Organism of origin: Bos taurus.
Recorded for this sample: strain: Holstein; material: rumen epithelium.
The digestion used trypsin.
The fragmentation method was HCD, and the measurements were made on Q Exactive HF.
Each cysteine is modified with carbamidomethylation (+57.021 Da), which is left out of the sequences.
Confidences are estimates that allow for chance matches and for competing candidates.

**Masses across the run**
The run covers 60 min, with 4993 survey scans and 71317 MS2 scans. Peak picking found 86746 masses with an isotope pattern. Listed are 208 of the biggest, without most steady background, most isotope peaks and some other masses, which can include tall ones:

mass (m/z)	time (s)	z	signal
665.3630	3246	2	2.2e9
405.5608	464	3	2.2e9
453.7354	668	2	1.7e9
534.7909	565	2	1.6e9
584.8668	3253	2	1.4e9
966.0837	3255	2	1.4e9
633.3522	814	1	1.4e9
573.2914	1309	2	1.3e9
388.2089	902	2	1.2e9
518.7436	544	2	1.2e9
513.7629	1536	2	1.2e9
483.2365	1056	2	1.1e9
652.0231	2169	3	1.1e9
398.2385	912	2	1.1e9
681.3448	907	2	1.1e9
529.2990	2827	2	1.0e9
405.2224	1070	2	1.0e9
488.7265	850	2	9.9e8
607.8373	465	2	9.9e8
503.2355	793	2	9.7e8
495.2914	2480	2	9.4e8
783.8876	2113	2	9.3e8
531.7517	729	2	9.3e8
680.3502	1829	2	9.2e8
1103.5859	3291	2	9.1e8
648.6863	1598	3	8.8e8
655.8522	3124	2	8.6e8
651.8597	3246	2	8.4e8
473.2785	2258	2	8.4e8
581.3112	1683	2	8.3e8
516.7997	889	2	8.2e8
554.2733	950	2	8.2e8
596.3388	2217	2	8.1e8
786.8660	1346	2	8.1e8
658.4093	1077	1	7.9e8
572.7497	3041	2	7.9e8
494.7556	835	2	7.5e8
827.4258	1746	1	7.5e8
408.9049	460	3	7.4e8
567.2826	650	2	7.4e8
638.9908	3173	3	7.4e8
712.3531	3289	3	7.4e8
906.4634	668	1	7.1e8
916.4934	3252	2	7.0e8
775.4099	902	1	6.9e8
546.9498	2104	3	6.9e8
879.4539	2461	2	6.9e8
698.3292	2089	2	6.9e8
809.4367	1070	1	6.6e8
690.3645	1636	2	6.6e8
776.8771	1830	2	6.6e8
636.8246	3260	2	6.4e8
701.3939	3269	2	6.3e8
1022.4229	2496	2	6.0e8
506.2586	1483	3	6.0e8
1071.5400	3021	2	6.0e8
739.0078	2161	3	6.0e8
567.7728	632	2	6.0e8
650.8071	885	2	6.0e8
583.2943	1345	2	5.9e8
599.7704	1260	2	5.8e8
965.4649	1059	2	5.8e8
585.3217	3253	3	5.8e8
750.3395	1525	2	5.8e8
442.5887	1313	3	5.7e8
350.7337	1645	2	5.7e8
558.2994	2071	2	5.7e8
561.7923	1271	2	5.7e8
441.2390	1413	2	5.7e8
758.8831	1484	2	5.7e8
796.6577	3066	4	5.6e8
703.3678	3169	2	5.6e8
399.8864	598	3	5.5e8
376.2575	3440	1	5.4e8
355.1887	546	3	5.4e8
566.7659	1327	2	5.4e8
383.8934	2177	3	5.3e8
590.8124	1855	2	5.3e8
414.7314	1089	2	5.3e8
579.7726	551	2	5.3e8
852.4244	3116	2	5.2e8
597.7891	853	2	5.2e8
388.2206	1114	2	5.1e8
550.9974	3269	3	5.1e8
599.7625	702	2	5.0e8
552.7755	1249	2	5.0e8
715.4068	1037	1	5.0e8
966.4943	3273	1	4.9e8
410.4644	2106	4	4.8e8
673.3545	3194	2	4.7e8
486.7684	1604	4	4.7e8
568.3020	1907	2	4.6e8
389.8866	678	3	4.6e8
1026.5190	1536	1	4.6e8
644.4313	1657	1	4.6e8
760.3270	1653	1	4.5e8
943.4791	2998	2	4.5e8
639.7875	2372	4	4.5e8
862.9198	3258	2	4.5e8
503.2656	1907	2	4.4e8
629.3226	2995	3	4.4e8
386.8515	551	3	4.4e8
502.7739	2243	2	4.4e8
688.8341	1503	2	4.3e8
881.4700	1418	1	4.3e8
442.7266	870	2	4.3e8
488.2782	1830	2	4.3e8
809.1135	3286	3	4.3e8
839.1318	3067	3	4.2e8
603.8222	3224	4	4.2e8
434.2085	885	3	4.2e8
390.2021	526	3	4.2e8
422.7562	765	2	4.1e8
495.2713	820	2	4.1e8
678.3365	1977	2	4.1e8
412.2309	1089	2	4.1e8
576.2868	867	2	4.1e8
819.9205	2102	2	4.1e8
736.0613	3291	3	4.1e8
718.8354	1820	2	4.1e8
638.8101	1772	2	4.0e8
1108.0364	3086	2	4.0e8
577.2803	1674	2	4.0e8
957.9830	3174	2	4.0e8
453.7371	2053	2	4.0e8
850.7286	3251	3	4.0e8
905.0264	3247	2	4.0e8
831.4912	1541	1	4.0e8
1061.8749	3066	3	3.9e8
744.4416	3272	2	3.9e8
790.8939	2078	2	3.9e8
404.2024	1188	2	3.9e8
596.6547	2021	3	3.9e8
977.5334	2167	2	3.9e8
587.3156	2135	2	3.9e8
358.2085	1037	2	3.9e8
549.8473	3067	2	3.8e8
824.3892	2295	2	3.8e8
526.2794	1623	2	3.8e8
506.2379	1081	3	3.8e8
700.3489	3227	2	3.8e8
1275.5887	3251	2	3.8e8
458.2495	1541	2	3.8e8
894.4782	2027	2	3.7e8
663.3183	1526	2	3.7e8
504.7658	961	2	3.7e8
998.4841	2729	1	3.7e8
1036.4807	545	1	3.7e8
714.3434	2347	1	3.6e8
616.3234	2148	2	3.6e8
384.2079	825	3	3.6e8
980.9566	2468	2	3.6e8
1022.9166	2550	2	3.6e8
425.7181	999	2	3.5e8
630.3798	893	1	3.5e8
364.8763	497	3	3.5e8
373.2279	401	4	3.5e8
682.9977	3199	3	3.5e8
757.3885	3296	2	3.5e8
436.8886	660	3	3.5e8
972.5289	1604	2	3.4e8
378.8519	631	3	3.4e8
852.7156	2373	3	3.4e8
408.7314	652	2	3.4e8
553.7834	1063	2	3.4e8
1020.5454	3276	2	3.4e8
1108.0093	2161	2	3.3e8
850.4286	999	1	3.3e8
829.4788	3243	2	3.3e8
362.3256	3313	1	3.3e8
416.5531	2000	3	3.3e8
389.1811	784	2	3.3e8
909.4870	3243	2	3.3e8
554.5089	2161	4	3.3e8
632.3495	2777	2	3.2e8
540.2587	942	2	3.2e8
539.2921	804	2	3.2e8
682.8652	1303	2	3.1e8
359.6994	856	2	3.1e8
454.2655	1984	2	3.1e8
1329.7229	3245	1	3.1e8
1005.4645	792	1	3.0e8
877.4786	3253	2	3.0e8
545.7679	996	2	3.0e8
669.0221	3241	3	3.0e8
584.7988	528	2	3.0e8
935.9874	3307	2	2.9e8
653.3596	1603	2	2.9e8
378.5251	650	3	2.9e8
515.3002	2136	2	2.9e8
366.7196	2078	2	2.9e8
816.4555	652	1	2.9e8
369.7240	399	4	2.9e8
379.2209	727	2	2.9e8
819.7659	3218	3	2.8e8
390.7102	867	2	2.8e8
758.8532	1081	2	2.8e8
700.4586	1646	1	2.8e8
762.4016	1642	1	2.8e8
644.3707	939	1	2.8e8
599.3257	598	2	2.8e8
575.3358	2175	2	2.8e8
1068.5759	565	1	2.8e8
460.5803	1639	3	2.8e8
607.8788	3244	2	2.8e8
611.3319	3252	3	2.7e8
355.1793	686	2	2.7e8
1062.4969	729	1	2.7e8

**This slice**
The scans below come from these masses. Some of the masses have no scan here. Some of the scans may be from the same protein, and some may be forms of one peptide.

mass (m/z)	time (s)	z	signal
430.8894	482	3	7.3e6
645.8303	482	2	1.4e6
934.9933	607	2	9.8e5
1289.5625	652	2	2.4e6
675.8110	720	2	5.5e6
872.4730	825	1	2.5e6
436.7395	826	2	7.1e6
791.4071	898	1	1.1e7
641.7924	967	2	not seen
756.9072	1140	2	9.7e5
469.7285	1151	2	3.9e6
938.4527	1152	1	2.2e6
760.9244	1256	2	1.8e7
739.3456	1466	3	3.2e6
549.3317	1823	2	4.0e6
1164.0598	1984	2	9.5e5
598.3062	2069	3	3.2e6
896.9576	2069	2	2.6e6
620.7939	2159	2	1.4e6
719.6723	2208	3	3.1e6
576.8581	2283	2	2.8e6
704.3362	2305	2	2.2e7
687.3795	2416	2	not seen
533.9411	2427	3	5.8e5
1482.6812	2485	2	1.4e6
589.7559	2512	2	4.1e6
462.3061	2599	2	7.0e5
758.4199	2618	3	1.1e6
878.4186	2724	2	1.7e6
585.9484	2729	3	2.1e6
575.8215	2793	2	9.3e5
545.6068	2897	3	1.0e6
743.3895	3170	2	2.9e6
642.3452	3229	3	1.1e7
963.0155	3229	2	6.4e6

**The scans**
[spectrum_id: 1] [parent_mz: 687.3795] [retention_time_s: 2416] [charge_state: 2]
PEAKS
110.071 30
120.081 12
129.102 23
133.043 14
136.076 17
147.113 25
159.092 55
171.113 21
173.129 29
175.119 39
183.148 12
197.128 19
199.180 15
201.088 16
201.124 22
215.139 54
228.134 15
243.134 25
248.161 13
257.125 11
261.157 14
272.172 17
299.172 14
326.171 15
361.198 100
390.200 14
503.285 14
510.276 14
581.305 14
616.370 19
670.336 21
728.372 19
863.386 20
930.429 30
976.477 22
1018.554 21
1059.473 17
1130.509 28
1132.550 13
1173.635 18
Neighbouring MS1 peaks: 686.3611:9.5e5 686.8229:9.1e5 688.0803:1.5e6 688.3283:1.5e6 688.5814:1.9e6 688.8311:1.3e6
What it could be:
1. VTSEDLILIENK, high
Source protein: Large ribosomal subunit protein bL21m (MRPL21, Q2TBS2)
Ion assignments:
m/z 129.10: y1-H2O
m/z 147.11: y1
m/z 173.13: a2
m/z 201.12: b2
m/z 261.16: y2
m/z 390.20: y3
m/z 503.29: y4
m/z 616.37: y5
m/z 1173.64: y10

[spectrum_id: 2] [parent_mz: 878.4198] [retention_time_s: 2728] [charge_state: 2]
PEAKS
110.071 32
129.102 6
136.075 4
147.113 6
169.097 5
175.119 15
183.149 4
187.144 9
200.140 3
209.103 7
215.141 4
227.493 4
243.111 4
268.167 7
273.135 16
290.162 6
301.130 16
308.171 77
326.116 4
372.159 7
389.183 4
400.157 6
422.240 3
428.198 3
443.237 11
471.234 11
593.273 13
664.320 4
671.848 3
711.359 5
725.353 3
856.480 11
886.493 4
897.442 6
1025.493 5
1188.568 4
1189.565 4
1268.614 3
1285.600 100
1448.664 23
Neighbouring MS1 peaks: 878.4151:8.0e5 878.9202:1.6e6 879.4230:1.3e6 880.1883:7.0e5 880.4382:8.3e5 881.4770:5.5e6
What it could be:
1. VAHYPYQWYLMER, high
Source protein: NADH dehydrogenase [ubiquinone] 1 alpha subcomplex subunit 1 (NDUFA1, Q02377)
Ion assignments:
m/z 110.07: imm(H)
m/z 136.08: imm(Y)
m/z 175.12: y1
m/z 209.10: internal AH
m/z 273.14: internal HY-CO
m/z 290.16: b3-H2O
m/z 301.13: internal HY
m/z 308.17: b3
m/z 389.18: internal PYQ
m/z 443.24: a4
m/z 471.23: b4
m/z 711.36: y5
m/z 897.44: y6
m/z 1025.49: y7
m/z 1188.57: y8
m/z 1189.57: y8 M+1
m/z 1285.60: y9
m/z 1448.66: y10

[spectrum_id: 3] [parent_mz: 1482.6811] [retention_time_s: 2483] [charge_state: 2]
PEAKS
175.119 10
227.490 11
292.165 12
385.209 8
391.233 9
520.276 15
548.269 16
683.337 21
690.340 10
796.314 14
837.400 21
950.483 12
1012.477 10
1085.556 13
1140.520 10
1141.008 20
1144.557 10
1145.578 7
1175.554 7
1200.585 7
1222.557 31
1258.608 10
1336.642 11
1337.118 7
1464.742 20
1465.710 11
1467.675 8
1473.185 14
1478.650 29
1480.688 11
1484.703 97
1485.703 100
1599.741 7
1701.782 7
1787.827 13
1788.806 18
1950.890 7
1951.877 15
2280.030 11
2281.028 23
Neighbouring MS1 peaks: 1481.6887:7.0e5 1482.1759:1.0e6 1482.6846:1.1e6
What it could be:
1. YKVEYPTMYSTDPENGHIFNCIQR picked at isotope +2, high
Source protein: Glutathione S-transferase 3, mitochondrial (MGST3, Q3T100)
Ion assignments:
m/z 175.12: y1
m/z 292.17: b2
m/z 391.23: b3
m/z 520.28: b4
m/z 683.34: b5
m/z 690.34: y5
m/z 837.40: y6
m/z 950.48: y7
m/z 1012.48: b8
m/z 1140.52: y19²⁺
m/z 1144.56: y9
m/z 1175.55: b9
m/z 1258.61: y10
m/z 1467.68: y12-NH3
m/z 1473.19: parent-NH3²⁺
m/z 1478.65: b12
m/z 1484.70: y12
m/z 1485.70: y12 M+1
m/z 1599.74: y13
m/z 1787.83: y15
m/z 1950.89: y16
m/z 1951.88: y16 M+1
m/z 2280.03: y19
m/z 2281.03: y19 M+1

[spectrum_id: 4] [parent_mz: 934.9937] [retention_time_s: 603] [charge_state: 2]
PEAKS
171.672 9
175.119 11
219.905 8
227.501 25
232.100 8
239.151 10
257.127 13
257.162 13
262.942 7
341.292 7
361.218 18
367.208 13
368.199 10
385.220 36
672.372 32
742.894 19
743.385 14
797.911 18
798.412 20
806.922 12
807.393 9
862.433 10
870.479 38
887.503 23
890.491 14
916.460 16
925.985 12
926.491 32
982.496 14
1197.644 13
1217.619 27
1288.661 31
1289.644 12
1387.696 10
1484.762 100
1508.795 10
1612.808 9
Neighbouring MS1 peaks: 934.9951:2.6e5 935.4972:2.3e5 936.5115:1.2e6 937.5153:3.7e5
What it could be:
1. KQQPVAGSADSKPVDVSR, high
Source protein: Aminoacyl tRNA synthetase complex interacting multifunctional protein 1 (AIMP1, Q3ZBX5)
Ion assignments:
m/z 175.12: y1
m/z 239.15: b2-H2O
m/z 257.13: internal QQ
m/z 257.16: b2
m/z 361.22: y3
m/z 367.21: b3-H2O
m/z 368.20: b3-NH3
m/z 385.22: b3
m/z 672.37: y6
m/z 742.89: y15²⁺
m/z 797.91: y16-H2O²⁺
m/z 798.41: y16-NH3²⁺
m/z 806.92: y16²⁺
m/z 862.43: y17-NH3²⁺
m/z 870.48: y8-NH3
m/z 887.50: y8
m/z 925.99: parent-H2O²⁺
m/z 926.49: parent-NH3²⁺
m/z 982.50: b10
m/z 1197.64: b12
m/z 1217.62: y12
m/z 1288.66: y13
m/z 1387.70: y14
m/z 1484.76: y15
m/z 1508.80: b15
m/z 1612.81: y16

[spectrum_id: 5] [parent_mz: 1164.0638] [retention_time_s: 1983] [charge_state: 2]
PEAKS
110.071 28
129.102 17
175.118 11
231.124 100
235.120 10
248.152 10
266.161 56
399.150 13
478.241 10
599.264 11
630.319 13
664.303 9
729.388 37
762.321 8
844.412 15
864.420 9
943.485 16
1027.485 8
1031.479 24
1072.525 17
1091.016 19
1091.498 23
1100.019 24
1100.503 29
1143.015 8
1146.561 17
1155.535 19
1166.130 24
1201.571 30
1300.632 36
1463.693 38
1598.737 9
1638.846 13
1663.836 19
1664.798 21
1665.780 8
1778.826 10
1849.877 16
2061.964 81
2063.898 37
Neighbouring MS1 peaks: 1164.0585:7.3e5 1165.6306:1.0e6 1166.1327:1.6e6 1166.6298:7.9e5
What it could be:
1. KHPDADSLYVEEVDVGETAPR, high
Source protein: Aminoacyl tRNA synthetase complex interacting multifunctional protein 1 (AIMP1, Q3ZBX5)
Ion assignments:
m/z 110.07: imm(H)
m/z 175.12: y1
m/z 235.12: internal HP
m/z 248.15: b2-H2O
m/z 266.16: b2
m/z 399.15: internal PDAD
m/z 478.24: b4
m/z 599.26: internal PDADSL
m/z 630.32: y6
m/z 664.30: b6
m/z 729.39: y7
m/z 844.41: y8
m/z 864.42: b8
m/z 943.49: y9
m/z 1027.49: b9
m/z 1031.48: y19²⁺
m/z 1072.53: y10
m/z 1091.02: y20-H2O²⁺
m/z 1091.50: y20-NH3²⁺
m/z 1100.02: y20²⁺
m/z 1155.54: parent-NH3²⁺
m/z 1201.57: y11
m/z 1300.63: y12
m/z 1463.69: y13
m/z 1598.74: b14
m/z 1663.84: y15
m/z 1778.83: y16
m/z 1849.88: y17
m/z 2061.96: y19

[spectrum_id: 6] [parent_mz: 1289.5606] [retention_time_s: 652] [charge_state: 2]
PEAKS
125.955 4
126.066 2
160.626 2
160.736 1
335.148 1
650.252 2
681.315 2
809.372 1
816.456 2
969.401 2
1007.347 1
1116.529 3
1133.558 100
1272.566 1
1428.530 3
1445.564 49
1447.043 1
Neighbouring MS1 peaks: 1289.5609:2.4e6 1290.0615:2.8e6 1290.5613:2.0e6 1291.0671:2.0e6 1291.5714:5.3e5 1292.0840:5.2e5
What it could be: no reliable match

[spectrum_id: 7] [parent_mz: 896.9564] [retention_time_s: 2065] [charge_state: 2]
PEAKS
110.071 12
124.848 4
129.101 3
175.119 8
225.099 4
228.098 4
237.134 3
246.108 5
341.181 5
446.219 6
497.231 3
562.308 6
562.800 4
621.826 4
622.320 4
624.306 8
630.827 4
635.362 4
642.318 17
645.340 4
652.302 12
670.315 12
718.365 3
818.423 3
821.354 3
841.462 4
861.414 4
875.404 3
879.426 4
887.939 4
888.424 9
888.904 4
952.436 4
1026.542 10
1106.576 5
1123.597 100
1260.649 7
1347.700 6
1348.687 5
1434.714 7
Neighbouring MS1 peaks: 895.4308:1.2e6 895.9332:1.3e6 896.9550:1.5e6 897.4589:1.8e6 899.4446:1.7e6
What it could be:
1. SASLSSHPGAGPVWNLGR, high
Source protein: Methylmalonyl-CoA epimerase, mitochondrial (MCEE, Q2KIZ3)
Ion assignments:
m/z 110.07: imm(H)
m/z 175.12: y1
m/z 225.10: internal SH
m/z 228.10: b3-H2O
m/z 246.11: b3
m/z 341.18: b4-H2O
m/z 446.22: b5
m/z 562.31: y11²⁺
m/z 622.32: y12-NH3²⁺
m/z 630.83: y12²⁺
m/z 642.32: a7
m/z 645.34: y5
m/z 652.30: b7-H2O
m/z 670.32: b7
m/z 841.46: y7
m/z 887.94: parent-H2O²⁺
m/z 888.42: parent-NH3²⁺
m/z 952.44: b11
m/z 1026.54: y10
m/z 1106.58: y11-NH3
m/z 1123.60: y11
m/z 1260.65: y12
m/z 1347.70: y13
m/z 1434.71: y14

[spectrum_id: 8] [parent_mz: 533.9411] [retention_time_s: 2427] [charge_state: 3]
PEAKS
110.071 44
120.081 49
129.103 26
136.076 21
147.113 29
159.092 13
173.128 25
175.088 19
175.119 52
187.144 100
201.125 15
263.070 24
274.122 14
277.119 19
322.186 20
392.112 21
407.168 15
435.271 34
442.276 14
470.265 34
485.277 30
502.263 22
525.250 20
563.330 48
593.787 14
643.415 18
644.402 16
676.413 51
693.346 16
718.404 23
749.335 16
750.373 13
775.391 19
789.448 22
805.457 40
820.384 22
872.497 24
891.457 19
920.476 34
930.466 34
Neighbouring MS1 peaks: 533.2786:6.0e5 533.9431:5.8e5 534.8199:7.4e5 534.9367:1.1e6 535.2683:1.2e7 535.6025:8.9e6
What it could be:
1. TLSLCHIIHFCAK, fairly high
Source protein: Small ribosomal subunit protein mS29 (DAP3, P82922)
Ion assignments:
m/z 110.07: imm(H)
m/z 120.08: imm(F)
m/z 129.10: y1-H2O
m/z 147.11: y1
m/z 187.14: a2
m/z 201.13: y2-NH3
m/z 525.25: y4
m/z 693.35: y11²⁺
m/z 775.39: y6

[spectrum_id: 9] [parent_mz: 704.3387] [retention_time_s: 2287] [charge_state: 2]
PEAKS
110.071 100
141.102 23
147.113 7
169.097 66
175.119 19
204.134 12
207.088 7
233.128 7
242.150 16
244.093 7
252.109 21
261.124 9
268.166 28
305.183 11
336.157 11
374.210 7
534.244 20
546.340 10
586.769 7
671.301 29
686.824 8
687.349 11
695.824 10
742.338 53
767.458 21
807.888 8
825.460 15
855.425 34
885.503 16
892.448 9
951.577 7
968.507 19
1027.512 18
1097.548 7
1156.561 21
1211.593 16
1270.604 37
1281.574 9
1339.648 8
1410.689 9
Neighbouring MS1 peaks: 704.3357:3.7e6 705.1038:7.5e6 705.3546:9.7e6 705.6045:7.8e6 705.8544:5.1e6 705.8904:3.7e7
What it could be:
1. HNESDSVLFFGR, fairly high
Source protein: Serpin family B member 13 (SERPINB13, E1BIP8)
Ion assignments:
m/z 110.07: imm(H)
m/z 175.12: y1
m/z 252.11: b2
m/z 695.82: parent-NH3²⁺
m/z 825.46: y7
m/z 1027.51: y9
m/z 1156.56: y10
m/z 1270.60: y11

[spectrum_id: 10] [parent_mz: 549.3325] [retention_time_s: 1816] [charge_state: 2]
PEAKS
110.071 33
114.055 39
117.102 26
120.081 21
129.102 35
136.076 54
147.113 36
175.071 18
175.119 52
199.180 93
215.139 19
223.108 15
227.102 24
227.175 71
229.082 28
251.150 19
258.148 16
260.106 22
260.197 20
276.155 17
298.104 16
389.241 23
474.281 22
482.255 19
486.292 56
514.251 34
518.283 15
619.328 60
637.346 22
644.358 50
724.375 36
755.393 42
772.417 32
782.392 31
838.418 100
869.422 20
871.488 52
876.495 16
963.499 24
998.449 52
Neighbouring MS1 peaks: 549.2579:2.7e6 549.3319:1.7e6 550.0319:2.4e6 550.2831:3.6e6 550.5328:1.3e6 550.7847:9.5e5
What it could be:
1. LLVQGTPELK, high
Source protein: Basal cell adhesion molecule (BCAM, Q9MZ08)
Ion assignments:
m/z 129.10: y1-H2O
m/z 147.11: y1
m/z 199.18: a2
m/z 227.18: b2
m/z 260.20: y2
m/z 389.24: y3
m/z 486.29: y4
m/z 644.36: y6
m/z 755.39: y7-NH3
m/z 772.42: y7
m/z 871.49: y8

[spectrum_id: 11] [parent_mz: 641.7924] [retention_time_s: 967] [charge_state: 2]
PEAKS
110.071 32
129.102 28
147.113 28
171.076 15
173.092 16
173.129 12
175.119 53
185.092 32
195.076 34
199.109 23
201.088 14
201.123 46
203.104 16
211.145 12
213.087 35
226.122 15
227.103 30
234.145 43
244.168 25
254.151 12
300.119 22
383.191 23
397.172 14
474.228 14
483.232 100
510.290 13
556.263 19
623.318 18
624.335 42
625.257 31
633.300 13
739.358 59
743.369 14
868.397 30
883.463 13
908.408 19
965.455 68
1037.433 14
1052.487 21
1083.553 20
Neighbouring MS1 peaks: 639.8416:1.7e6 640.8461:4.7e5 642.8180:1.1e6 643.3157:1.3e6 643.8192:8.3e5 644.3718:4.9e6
What it could be:
1. ETSPEN[Deamidated]NYLSK, fairly high
2. ETSPENN[Deamidated]YLSK, very low
The peaks do not settle the modification site.
Source protein: Transmembrane protease serine (TMPRSS11BNL, A0A3Q1MRJ0)
Ion assignments for the leading candidate:
m/z 129.10: y1-H2O
m/z 147.11: y1
m/z 173.13: internal LS-CO
m/z 185.09: internal SP
m/z 199.11: internal PE-CO
m/z 201.12: internal LS
m/z 203.10: a2
m/z 213.09: b2-H2O
m/z 227.10: internal PE
m/z 234.15: y2
m/z 300.12: b3-H2O
m/z 397.17: b4-H2O
m/z 474.23: y8-H2O²⁺
m/z 483.23: y8²⁺
m/z 510.29: y4
m/z 624.34: y5
m/z 739.36: y6
m/z 868.40: y7
m/z 965.46: y8
m/z 1052.49: y9

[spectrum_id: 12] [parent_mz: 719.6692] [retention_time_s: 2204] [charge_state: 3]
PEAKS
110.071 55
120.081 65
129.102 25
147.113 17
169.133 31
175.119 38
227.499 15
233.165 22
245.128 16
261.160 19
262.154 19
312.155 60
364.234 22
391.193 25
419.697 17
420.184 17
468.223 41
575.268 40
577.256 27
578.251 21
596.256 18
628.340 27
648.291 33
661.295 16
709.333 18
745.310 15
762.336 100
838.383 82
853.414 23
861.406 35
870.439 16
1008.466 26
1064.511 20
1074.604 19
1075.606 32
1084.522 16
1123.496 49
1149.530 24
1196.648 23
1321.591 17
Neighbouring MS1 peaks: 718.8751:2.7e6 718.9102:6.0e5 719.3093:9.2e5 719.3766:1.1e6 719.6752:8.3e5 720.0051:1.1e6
What it could be:
1. HYHASLEPVDFVNAADESR, high
Source protein: Serpin family B member 13 (SERPINB13, E1BIP8)
Ion assignments:
m/z 110.07: imm(H)
m/z 120.08: imm(F)
m/z 175.12: y1
m/z 262.15: y2
m/z 312.16: internal PVD
m/z 391.19: y3
m/z 419.70: b7²⁺
m/z 468.22: b8²⁺
m/z 575.27: b10²⁺
m/z 577.26: y5
m/z 578.25: b5-H2O
m/z 596.26: b5
m/z 648.29: y6
m/z 709.33: b6
m/z 745.31: y7-NH3
m/z 762.34: y7
m/z 838.38: b7
m/z 861.41: y8
m/z 1008.47: y9
m/z 1123.50: y10
m/z 1149.53: b10

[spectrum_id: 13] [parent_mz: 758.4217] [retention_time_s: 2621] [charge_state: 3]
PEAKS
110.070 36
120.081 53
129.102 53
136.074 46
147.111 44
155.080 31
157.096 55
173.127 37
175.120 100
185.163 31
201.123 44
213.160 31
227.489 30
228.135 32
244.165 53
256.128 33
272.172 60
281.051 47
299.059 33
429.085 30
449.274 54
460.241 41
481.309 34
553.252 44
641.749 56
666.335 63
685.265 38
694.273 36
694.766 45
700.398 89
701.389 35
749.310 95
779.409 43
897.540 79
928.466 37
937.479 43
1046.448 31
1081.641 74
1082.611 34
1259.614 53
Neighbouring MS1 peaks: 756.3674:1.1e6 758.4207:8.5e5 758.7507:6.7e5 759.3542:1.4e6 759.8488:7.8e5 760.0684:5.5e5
What it could be:
1. HAACILLTGPASPSPPGLVSVTK, fairly high
Source protein: Protein FAM234A (FAM234A, Q2HJE5)
Ion assignments:
m/z 110.07: imm(H)
m/z 129.10: y1-H2O
m/z 147.11: y1
m/z 256.13: internal TGP
m/z 449.27: y9²⁺
m/z 460.24: b9-H2O²⁺
m/z 553.25: b5
m/z 666.34: b6
m/z 779.41: b7
m/z 897.54: y9
m/z 937.48: b9
m/z 1081.64: y11

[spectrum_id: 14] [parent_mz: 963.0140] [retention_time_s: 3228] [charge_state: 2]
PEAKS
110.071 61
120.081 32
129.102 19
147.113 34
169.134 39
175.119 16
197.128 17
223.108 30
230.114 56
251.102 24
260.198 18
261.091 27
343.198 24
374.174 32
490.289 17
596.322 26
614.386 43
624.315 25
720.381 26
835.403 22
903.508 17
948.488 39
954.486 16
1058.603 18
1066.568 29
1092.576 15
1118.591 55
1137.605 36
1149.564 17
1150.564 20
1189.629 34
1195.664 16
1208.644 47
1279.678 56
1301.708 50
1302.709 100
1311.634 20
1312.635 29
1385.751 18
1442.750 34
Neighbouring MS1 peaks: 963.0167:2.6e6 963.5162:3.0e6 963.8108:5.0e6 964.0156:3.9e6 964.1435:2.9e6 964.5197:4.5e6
What it could be:
1. MELLHPLGSDSPIAGFLK, fairly high
Source protein: Methylmalonyl-CoA epimerase, mitochondrial (MCEE, Q2KIZ3)
Ion assignments:
m/z 110.07: imm(H)
m/z 120.08: imm(F)
m/z 129.10: y1-H2O
m/z 147.11: y1
m/z 260.20: y2
m/z 261.09: b2
m/z 374.17: b3
m/z 596.32: a5
m/z 624.32: b5
m/z 1301.71: y13
Likely co-fragmented peptide: TQLASWSDPTEETGPVAGILDTETLEK [z=3] - b2 230.11, b3 343.20, y4 490.29, y6 720.38, y7 835.40, y8 948.49, y10 1118.59, y11 1189.63, y13 1385.75

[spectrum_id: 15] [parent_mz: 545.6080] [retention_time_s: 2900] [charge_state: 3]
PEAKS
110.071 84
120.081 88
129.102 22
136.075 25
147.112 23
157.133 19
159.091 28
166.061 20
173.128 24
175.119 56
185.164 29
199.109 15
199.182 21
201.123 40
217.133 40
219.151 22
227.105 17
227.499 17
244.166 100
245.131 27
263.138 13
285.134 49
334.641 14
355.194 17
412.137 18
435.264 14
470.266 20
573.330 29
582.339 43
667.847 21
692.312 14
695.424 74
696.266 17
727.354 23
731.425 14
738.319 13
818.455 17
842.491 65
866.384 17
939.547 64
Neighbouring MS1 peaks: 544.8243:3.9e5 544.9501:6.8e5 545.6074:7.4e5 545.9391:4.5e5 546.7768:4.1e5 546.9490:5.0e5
What it could be:
1. FHCNHPFLFFIR, high
Source protein: Serpin family B member 13 (SERPINB13, E1BIP8)
Ion assignments:
m/z 110.07: imm(H)
m/z 120.08: imm(F)
m/z 175.12: y1
m/z 285.13: b2
m/z 412.14: internal HCN
m/z 582.34: y4
m/z 695.42: y5
m/z 696.27: b5
m/z 842.49: y6
m/z 939.55: y7

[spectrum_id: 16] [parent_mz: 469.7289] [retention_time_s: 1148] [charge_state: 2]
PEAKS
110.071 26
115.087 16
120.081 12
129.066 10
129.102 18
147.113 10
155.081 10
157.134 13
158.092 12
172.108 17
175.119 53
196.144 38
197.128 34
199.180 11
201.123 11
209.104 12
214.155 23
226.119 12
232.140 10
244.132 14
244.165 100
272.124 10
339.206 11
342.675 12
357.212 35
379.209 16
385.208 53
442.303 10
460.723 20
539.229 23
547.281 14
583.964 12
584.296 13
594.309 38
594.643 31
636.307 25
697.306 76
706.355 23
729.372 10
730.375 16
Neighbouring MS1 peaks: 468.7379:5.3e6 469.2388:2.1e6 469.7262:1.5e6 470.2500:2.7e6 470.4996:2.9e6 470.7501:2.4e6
What it could be:
1. QIGTCFGR, high
Source protein: Beta-defensin 12 (DEFB12, P46170) (or a close relative)
Ion assignments:
m/z 120.08: imm(F)
m/z 158.09: y1-NH3
m/z 175.12: y1
m/z 214.16: a2
m/z 232.14: y2
m/z 379.21: y3
m/z 460.72: parent-H2O²⁺
m/z 697.31: y6

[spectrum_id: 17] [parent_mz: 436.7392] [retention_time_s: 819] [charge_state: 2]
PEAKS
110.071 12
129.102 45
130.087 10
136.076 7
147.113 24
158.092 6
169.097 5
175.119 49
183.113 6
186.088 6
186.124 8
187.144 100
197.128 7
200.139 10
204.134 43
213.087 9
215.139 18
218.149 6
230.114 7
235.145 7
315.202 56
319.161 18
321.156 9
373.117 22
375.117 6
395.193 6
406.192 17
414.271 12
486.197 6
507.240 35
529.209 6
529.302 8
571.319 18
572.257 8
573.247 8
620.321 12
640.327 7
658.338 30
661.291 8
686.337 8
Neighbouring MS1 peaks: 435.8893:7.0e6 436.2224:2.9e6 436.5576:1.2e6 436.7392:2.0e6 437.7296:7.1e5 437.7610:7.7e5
What it could be:
1. TLEDVPAK, high
Source protein: Serpin family B member 13 (SERPINB13, E1BIP8)
Ion assignments:
m/z 129.10: y1-H2O
m/z 130.09: y1-NH3
m/z 147.11: y1
m/z 169.10: internal PA
m/z 187.14: a2
m/z 197.13: b2-H2O
m/z 200.14: y2-H2O
m/z 215.14: b2
m/z 218.15: y2
m/z 315.20: y3
m/z 414.27: y4
m/z 529.30: y5
m/z 640.33: y6-H2O
m/z 658.34: y6

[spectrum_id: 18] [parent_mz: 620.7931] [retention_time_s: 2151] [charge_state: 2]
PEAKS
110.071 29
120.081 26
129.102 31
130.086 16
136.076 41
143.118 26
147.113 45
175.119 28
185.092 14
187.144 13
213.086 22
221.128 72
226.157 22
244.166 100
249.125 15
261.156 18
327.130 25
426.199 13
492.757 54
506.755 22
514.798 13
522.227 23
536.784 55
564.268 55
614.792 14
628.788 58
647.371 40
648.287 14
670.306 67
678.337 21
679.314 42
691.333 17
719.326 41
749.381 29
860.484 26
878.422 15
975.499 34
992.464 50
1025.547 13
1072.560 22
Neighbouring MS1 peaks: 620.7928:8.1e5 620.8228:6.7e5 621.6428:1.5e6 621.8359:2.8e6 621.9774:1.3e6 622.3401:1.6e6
What it could be:
1. TFNEACLMVR, high
Source protein: Small ribosomal subunit protein mS29 (DAP3, P82922)
Ion assignments:
m/z 120.08: imm(F)
m/z 175.12: y1
m/z 221.13: a2
m/z 249.13: b2
m/z 678.34: y5
m/z 749.38: y6
m/z 878.42: y7
m/z 992.46: y8

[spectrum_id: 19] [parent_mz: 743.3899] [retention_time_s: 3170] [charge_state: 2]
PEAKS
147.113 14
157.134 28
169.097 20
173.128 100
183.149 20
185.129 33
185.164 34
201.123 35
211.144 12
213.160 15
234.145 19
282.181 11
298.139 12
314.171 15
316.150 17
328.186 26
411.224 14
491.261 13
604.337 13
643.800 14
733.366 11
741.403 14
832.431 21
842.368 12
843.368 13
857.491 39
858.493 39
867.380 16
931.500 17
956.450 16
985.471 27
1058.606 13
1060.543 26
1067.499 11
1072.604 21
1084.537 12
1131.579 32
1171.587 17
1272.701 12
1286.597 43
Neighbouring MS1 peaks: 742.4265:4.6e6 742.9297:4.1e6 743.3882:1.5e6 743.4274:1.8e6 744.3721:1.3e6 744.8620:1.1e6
What it could be:
1. GSPLAEVVEQGIMR, fairly high
Source protein: Small ribosomal subunit protein mS29 (DAP3, P82922)
Ion assignments:
m/z 733.37: y6
m/z 832.43: y7
m/z 931.50: y8
m/z 1060.54: y9
m/z 1131.58: y10

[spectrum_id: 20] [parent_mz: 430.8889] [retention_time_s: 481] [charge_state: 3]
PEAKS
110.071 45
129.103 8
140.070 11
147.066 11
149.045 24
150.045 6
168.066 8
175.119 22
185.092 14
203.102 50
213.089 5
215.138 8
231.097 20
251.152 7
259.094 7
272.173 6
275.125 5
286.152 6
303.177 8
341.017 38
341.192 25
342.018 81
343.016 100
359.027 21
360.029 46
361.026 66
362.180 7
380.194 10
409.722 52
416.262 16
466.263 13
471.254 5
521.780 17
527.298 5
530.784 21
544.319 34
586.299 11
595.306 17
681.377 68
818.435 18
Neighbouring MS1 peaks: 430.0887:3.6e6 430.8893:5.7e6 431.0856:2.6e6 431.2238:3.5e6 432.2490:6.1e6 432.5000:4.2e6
What it could be:
1. TEEIHHQLQR, high
Source protein: Serpin family B member 13 (SERPINB13, E1BIP8)
Ion assignments:
m/z 110.07: imm(H)
m/z 175.12: y1
m/z 203.10: a2
m/z 213.09: b2-H2O
m/z 231.10: b2
m/z 251.15: internal IH
m/z 259.09: internal EE
m/z 275.13: internal HH
m/z 286.15: y2-NH3
m/z 303.18: y2
m/z 341.19: y5²⁺
m/z 362.18: internal EIH-H2O
m/z 380.19: internal EIH
m/z 409.72: y6²⁺
m/z 416.26: y3
m/z 466.26: y7²⁺
m/z 521.78: y8-H2O²⁺
m/z 527.30: y4-NH3
m/z 530.78: y8²⁺
m/z 544.32: y4
m/z 586.30: y9-H2O²⁺
m/z 595.31: y9²⁺
m/z 681.38: y5
m/z 818.44: y6

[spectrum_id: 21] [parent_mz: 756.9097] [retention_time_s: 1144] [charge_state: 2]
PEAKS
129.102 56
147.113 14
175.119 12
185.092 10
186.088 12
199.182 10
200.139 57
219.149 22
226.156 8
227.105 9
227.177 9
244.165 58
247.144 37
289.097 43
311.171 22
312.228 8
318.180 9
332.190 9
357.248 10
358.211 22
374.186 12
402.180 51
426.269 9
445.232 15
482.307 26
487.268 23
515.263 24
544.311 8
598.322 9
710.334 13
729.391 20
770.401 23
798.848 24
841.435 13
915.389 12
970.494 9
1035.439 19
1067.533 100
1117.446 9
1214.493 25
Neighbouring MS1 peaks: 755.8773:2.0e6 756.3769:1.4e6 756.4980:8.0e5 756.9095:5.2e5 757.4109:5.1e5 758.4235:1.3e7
What it could be:
1. VFAKPEAPEVSPNK, fairly high
Source protein: Basal cell adhesion molecule (BCAM, Q9MZ08)
Ion assignments:
m/z 129.10: y1-H2O
m/z 147.11: y1
m/z 219.15: a2
m/z 247.14: b2
m/z 318.18: b3
m/z 358.21: y3
m/z 445.23: y4
m/z 544.31: y5
m/z 598.32: y11²⁺
m/z 770.40: y7
m/z 841.44: y8
m/z 970.49: y9
m/z 1067.53: y10

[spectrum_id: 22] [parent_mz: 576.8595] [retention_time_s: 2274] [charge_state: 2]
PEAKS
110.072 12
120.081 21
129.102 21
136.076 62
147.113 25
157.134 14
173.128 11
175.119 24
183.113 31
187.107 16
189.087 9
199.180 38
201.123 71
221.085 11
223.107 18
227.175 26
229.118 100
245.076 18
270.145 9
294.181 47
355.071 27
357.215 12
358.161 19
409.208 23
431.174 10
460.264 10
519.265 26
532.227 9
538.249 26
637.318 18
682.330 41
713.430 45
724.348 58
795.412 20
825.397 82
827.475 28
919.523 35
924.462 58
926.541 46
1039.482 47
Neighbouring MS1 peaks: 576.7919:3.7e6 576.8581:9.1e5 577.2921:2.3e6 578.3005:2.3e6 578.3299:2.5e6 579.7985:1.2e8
What it could be:
1. IIVNPQTVLR, fairly high
Source protein: Large ribosomal subunit protein bL21m (MRPL21, Q2TBS2)
Ion assignments:
m/z 175.12: y1
m/z 199.18: a2
m/z 227.18: b2
m/z 357.22: y6²⁺
m/z 713.43: y6
m/z 827.48: y7
m/z 926.54: y8

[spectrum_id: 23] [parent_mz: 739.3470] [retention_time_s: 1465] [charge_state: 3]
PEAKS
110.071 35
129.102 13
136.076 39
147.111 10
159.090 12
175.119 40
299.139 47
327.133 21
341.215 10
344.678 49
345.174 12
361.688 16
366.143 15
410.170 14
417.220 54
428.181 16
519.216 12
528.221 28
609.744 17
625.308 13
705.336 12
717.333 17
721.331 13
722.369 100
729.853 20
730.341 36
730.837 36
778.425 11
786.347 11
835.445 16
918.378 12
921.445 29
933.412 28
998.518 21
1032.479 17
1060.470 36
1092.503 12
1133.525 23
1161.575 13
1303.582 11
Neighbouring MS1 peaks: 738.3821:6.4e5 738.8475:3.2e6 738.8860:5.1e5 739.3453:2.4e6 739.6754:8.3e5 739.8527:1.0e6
What it could be:
1. EASFHCSVHYYLPAGQHGR, fairly high
Source protein: Basal cell adhesion molecule (BCAM, Q9MZ08)
Ion assignments:
m/z 110.07: imm(H)
m/z 136.08: imm(Y)
m/z 175.12: y1
m/z 361.69: y7²⁺
m/z 519.22: b9-H2O²⁺
m/z 528.22: b9²⁺
m/z 609.74: b10²⁺
m/z 625.31: y6
m/z 705.34: y7-NH3
m/z 722.37: y7
m/z 835.45: y8
m/z 918.38: b8
m/z 998.52: y9
m/z 1161.58: y10

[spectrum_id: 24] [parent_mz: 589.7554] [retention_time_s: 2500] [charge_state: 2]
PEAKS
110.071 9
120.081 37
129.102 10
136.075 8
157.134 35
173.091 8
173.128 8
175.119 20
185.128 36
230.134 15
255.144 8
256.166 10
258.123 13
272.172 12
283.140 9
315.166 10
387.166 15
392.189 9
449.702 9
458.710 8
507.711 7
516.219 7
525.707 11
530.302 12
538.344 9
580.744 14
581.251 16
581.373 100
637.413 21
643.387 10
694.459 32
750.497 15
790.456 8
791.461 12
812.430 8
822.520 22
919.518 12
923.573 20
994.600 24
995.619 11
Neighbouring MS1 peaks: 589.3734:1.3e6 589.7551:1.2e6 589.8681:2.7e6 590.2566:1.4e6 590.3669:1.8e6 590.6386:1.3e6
What it could be: no reliable match
Some peaks fit a peptide that may have been co-isolated: ALATQLPVLPR [z=2] - y1 175.12, b2 185.13, b3 256.17, y2 272.17, y5 581.37, y6 694.46, y7 822.52, y8 923.57, y9 994.60

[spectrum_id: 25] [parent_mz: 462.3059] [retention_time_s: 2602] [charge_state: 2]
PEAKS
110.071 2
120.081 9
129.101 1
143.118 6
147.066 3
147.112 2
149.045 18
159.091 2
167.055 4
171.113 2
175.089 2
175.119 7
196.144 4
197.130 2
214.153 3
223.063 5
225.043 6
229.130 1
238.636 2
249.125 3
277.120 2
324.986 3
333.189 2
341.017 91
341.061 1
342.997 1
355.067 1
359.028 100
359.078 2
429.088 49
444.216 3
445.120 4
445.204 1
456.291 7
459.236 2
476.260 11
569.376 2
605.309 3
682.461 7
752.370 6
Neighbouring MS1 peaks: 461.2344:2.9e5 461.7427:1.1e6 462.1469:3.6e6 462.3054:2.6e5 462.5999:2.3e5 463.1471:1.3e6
What it could be:
1. QILLPALR, fairly high
Source protein: Nucleoporin 205 (NUP205, A0A3Q1N4S4)
Ion assignments:
m/z 175.12: y1
m/z 214.15: a2
m/z 456.29: y4
m/z 569.38: y5
m/z 682.46: y6

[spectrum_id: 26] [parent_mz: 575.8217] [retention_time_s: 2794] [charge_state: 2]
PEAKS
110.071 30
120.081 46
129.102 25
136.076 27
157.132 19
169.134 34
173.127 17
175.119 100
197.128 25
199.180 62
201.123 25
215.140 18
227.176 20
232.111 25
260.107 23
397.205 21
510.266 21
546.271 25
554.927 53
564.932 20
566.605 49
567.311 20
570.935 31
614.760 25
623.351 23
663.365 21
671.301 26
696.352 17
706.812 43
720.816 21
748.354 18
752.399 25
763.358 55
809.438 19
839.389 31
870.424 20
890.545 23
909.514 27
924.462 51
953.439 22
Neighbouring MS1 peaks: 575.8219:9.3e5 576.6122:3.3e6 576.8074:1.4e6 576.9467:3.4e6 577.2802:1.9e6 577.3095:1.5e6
What it could be:
1. LLDIEGLYSK, high
Source protein: Nucleoporin 205 (NUP205, A0A3Q1N4S4)
Ion assignments:
m/z 129.10: y1-H2O
m/z 136.08: imm(Y)
m/z 199.18: a2
m/z 227.18: b2
m/z 397.21: y3
m/z 567.31: y5
m/z 696.35: y6
m/z 809.44: y7
m/z 924.46: y8

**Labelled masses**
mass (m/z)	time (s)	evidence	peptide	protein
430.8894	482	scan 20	TEEIHHQLQR	SERPINB13
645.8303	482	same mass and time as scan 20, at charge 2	TEEIHHQLQR	SERPINB13
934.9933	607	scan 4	KQQPVAGSADSKPVDVSR	AIMP1
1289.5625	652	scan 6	unassigned	-
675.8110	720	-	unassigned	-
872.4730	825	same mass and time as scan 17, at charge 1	TLEDVPAK	SERPINB13
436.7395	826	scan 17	TLEDVPAK	SERPINB13
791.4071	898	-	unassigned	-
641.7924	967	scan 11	ETSPEN[Deamidated]NYLSK (site uncertain)	TMPRSS11BNL
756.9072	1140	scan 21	VFAKPEAPEVSPNK	BCAM
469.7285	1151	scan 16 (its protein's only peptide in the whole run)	QIGTCFGR	DEFB12 (or a close relative) (rests on one peptide)
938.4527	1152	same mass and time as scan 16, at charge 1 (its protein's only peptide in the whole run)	QIGTCFGR	DEFB12 (or a close relative) (rests on one peptide)
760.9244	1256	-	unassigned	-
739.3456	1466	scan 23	EASFHCSVHYYLPAGQHGR	BCAM
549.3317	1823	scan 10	LLVQGTPELK	BCAM
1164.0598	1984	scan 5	KHPDADSLYVEEVDVGETAPR	AIMP1
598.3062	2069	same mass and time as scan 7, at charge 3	SASLSSHPGAGPVWNLGR	MCEE
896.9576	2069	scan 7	SASLSSHPGAGPVWNLGR	MCEE
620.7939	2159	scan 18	TFNEACLMVR	DAP3
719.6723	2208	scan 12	HYHASLEPVDFVNAADESR	SERPINB13
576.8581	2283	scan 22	IIVNPQTVLR	MRPL21
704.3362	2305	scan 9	HNESDSVLFFGR	SERPINB13
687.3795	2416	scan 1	VTSEDLILIENK	MRPL21
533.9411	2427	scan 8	TLSLCHIIHFCAK	DAP3
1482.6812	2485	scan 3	YKVEYPTMYSTDPENGHIFNCIQR picked at isotope +2	MGST3
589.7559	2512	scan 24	unassigned	-
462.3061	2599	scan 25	QILLPALR	NUP205
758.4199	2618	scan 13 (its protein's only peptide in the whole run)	HAACILLTGPASPSPPGLVSVTK	FAM234A (rests on one peptide)
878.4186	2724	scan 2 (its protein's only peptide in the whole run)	VAHYPYQWYLMER	NDUFA1 (rests on one peptide)
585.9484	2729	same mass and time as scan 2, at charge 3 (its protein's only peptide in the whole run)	VAHYPYQWYLMER	NDUFA1 (rests on one peptide)
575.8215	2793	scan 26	LLDIEGLYSK	NUP205
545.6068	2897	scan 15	FHCNHPFLFFIR	SERPINB13
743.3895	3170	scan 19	GSPLAEVVEQGIMR	DAP3
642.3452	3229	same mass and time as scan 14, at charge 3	MELLHPLGSDSPIAGFLK	MCEE
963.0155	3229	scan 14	MELLHPLGSDSPIAGFLK	MCEE

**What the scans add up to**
- Scans 1 and 22: 2 peptides of Large ribosomal subunit protein bL21m (MRPL21, Q2TBS2). These scans cover residues 112-123 and 189-198 of its 209 residues.
- Scans 4 and 5: 2 peptides of Aminoacyl tRNA synthetase complex interacting multifunctional protein 1 (AIMP1, Q3ZBX5). These scans cover residues 147-164 and 177-197 of its 322 residues.
- Scans 7 and 14: 2 peptides of Methylmalonyl-CoA epimerase, mitochondrial (MCEE, Q2KIZ3). These scans cover residues 29-46 and 95-112 of its 175 residues.
- Scans 8, 18 and 19: 3 peptides of Small ribosomal subunit protein mS29 (DAP3, P82922). These scans cover residues 92-101, 134-146 and 218-231 of its 397 residues.
- Scans 9, 12, 15, 17 and 20: 5 peptides of Serpin family B member 13 (SERPINB13, E1BIP8). These scans cover residues 80-89, 128-146, 225-232 and 357-380 of its 384 residues.
- Scans 10, 21 and 23: 3 peptides of Basal cell adhesion molecule (BCAM, Q9MZ08). These scans cover residues 143-156, 232-250 and 442-451 of its 628 residues.
- Scans 25 and 26: 2 peptides of Nucleoporin 205 (NUP205, A0A3Q1N4S4). These scans cover residues 1642-1649 and 2003-2012 of its 2036 residues.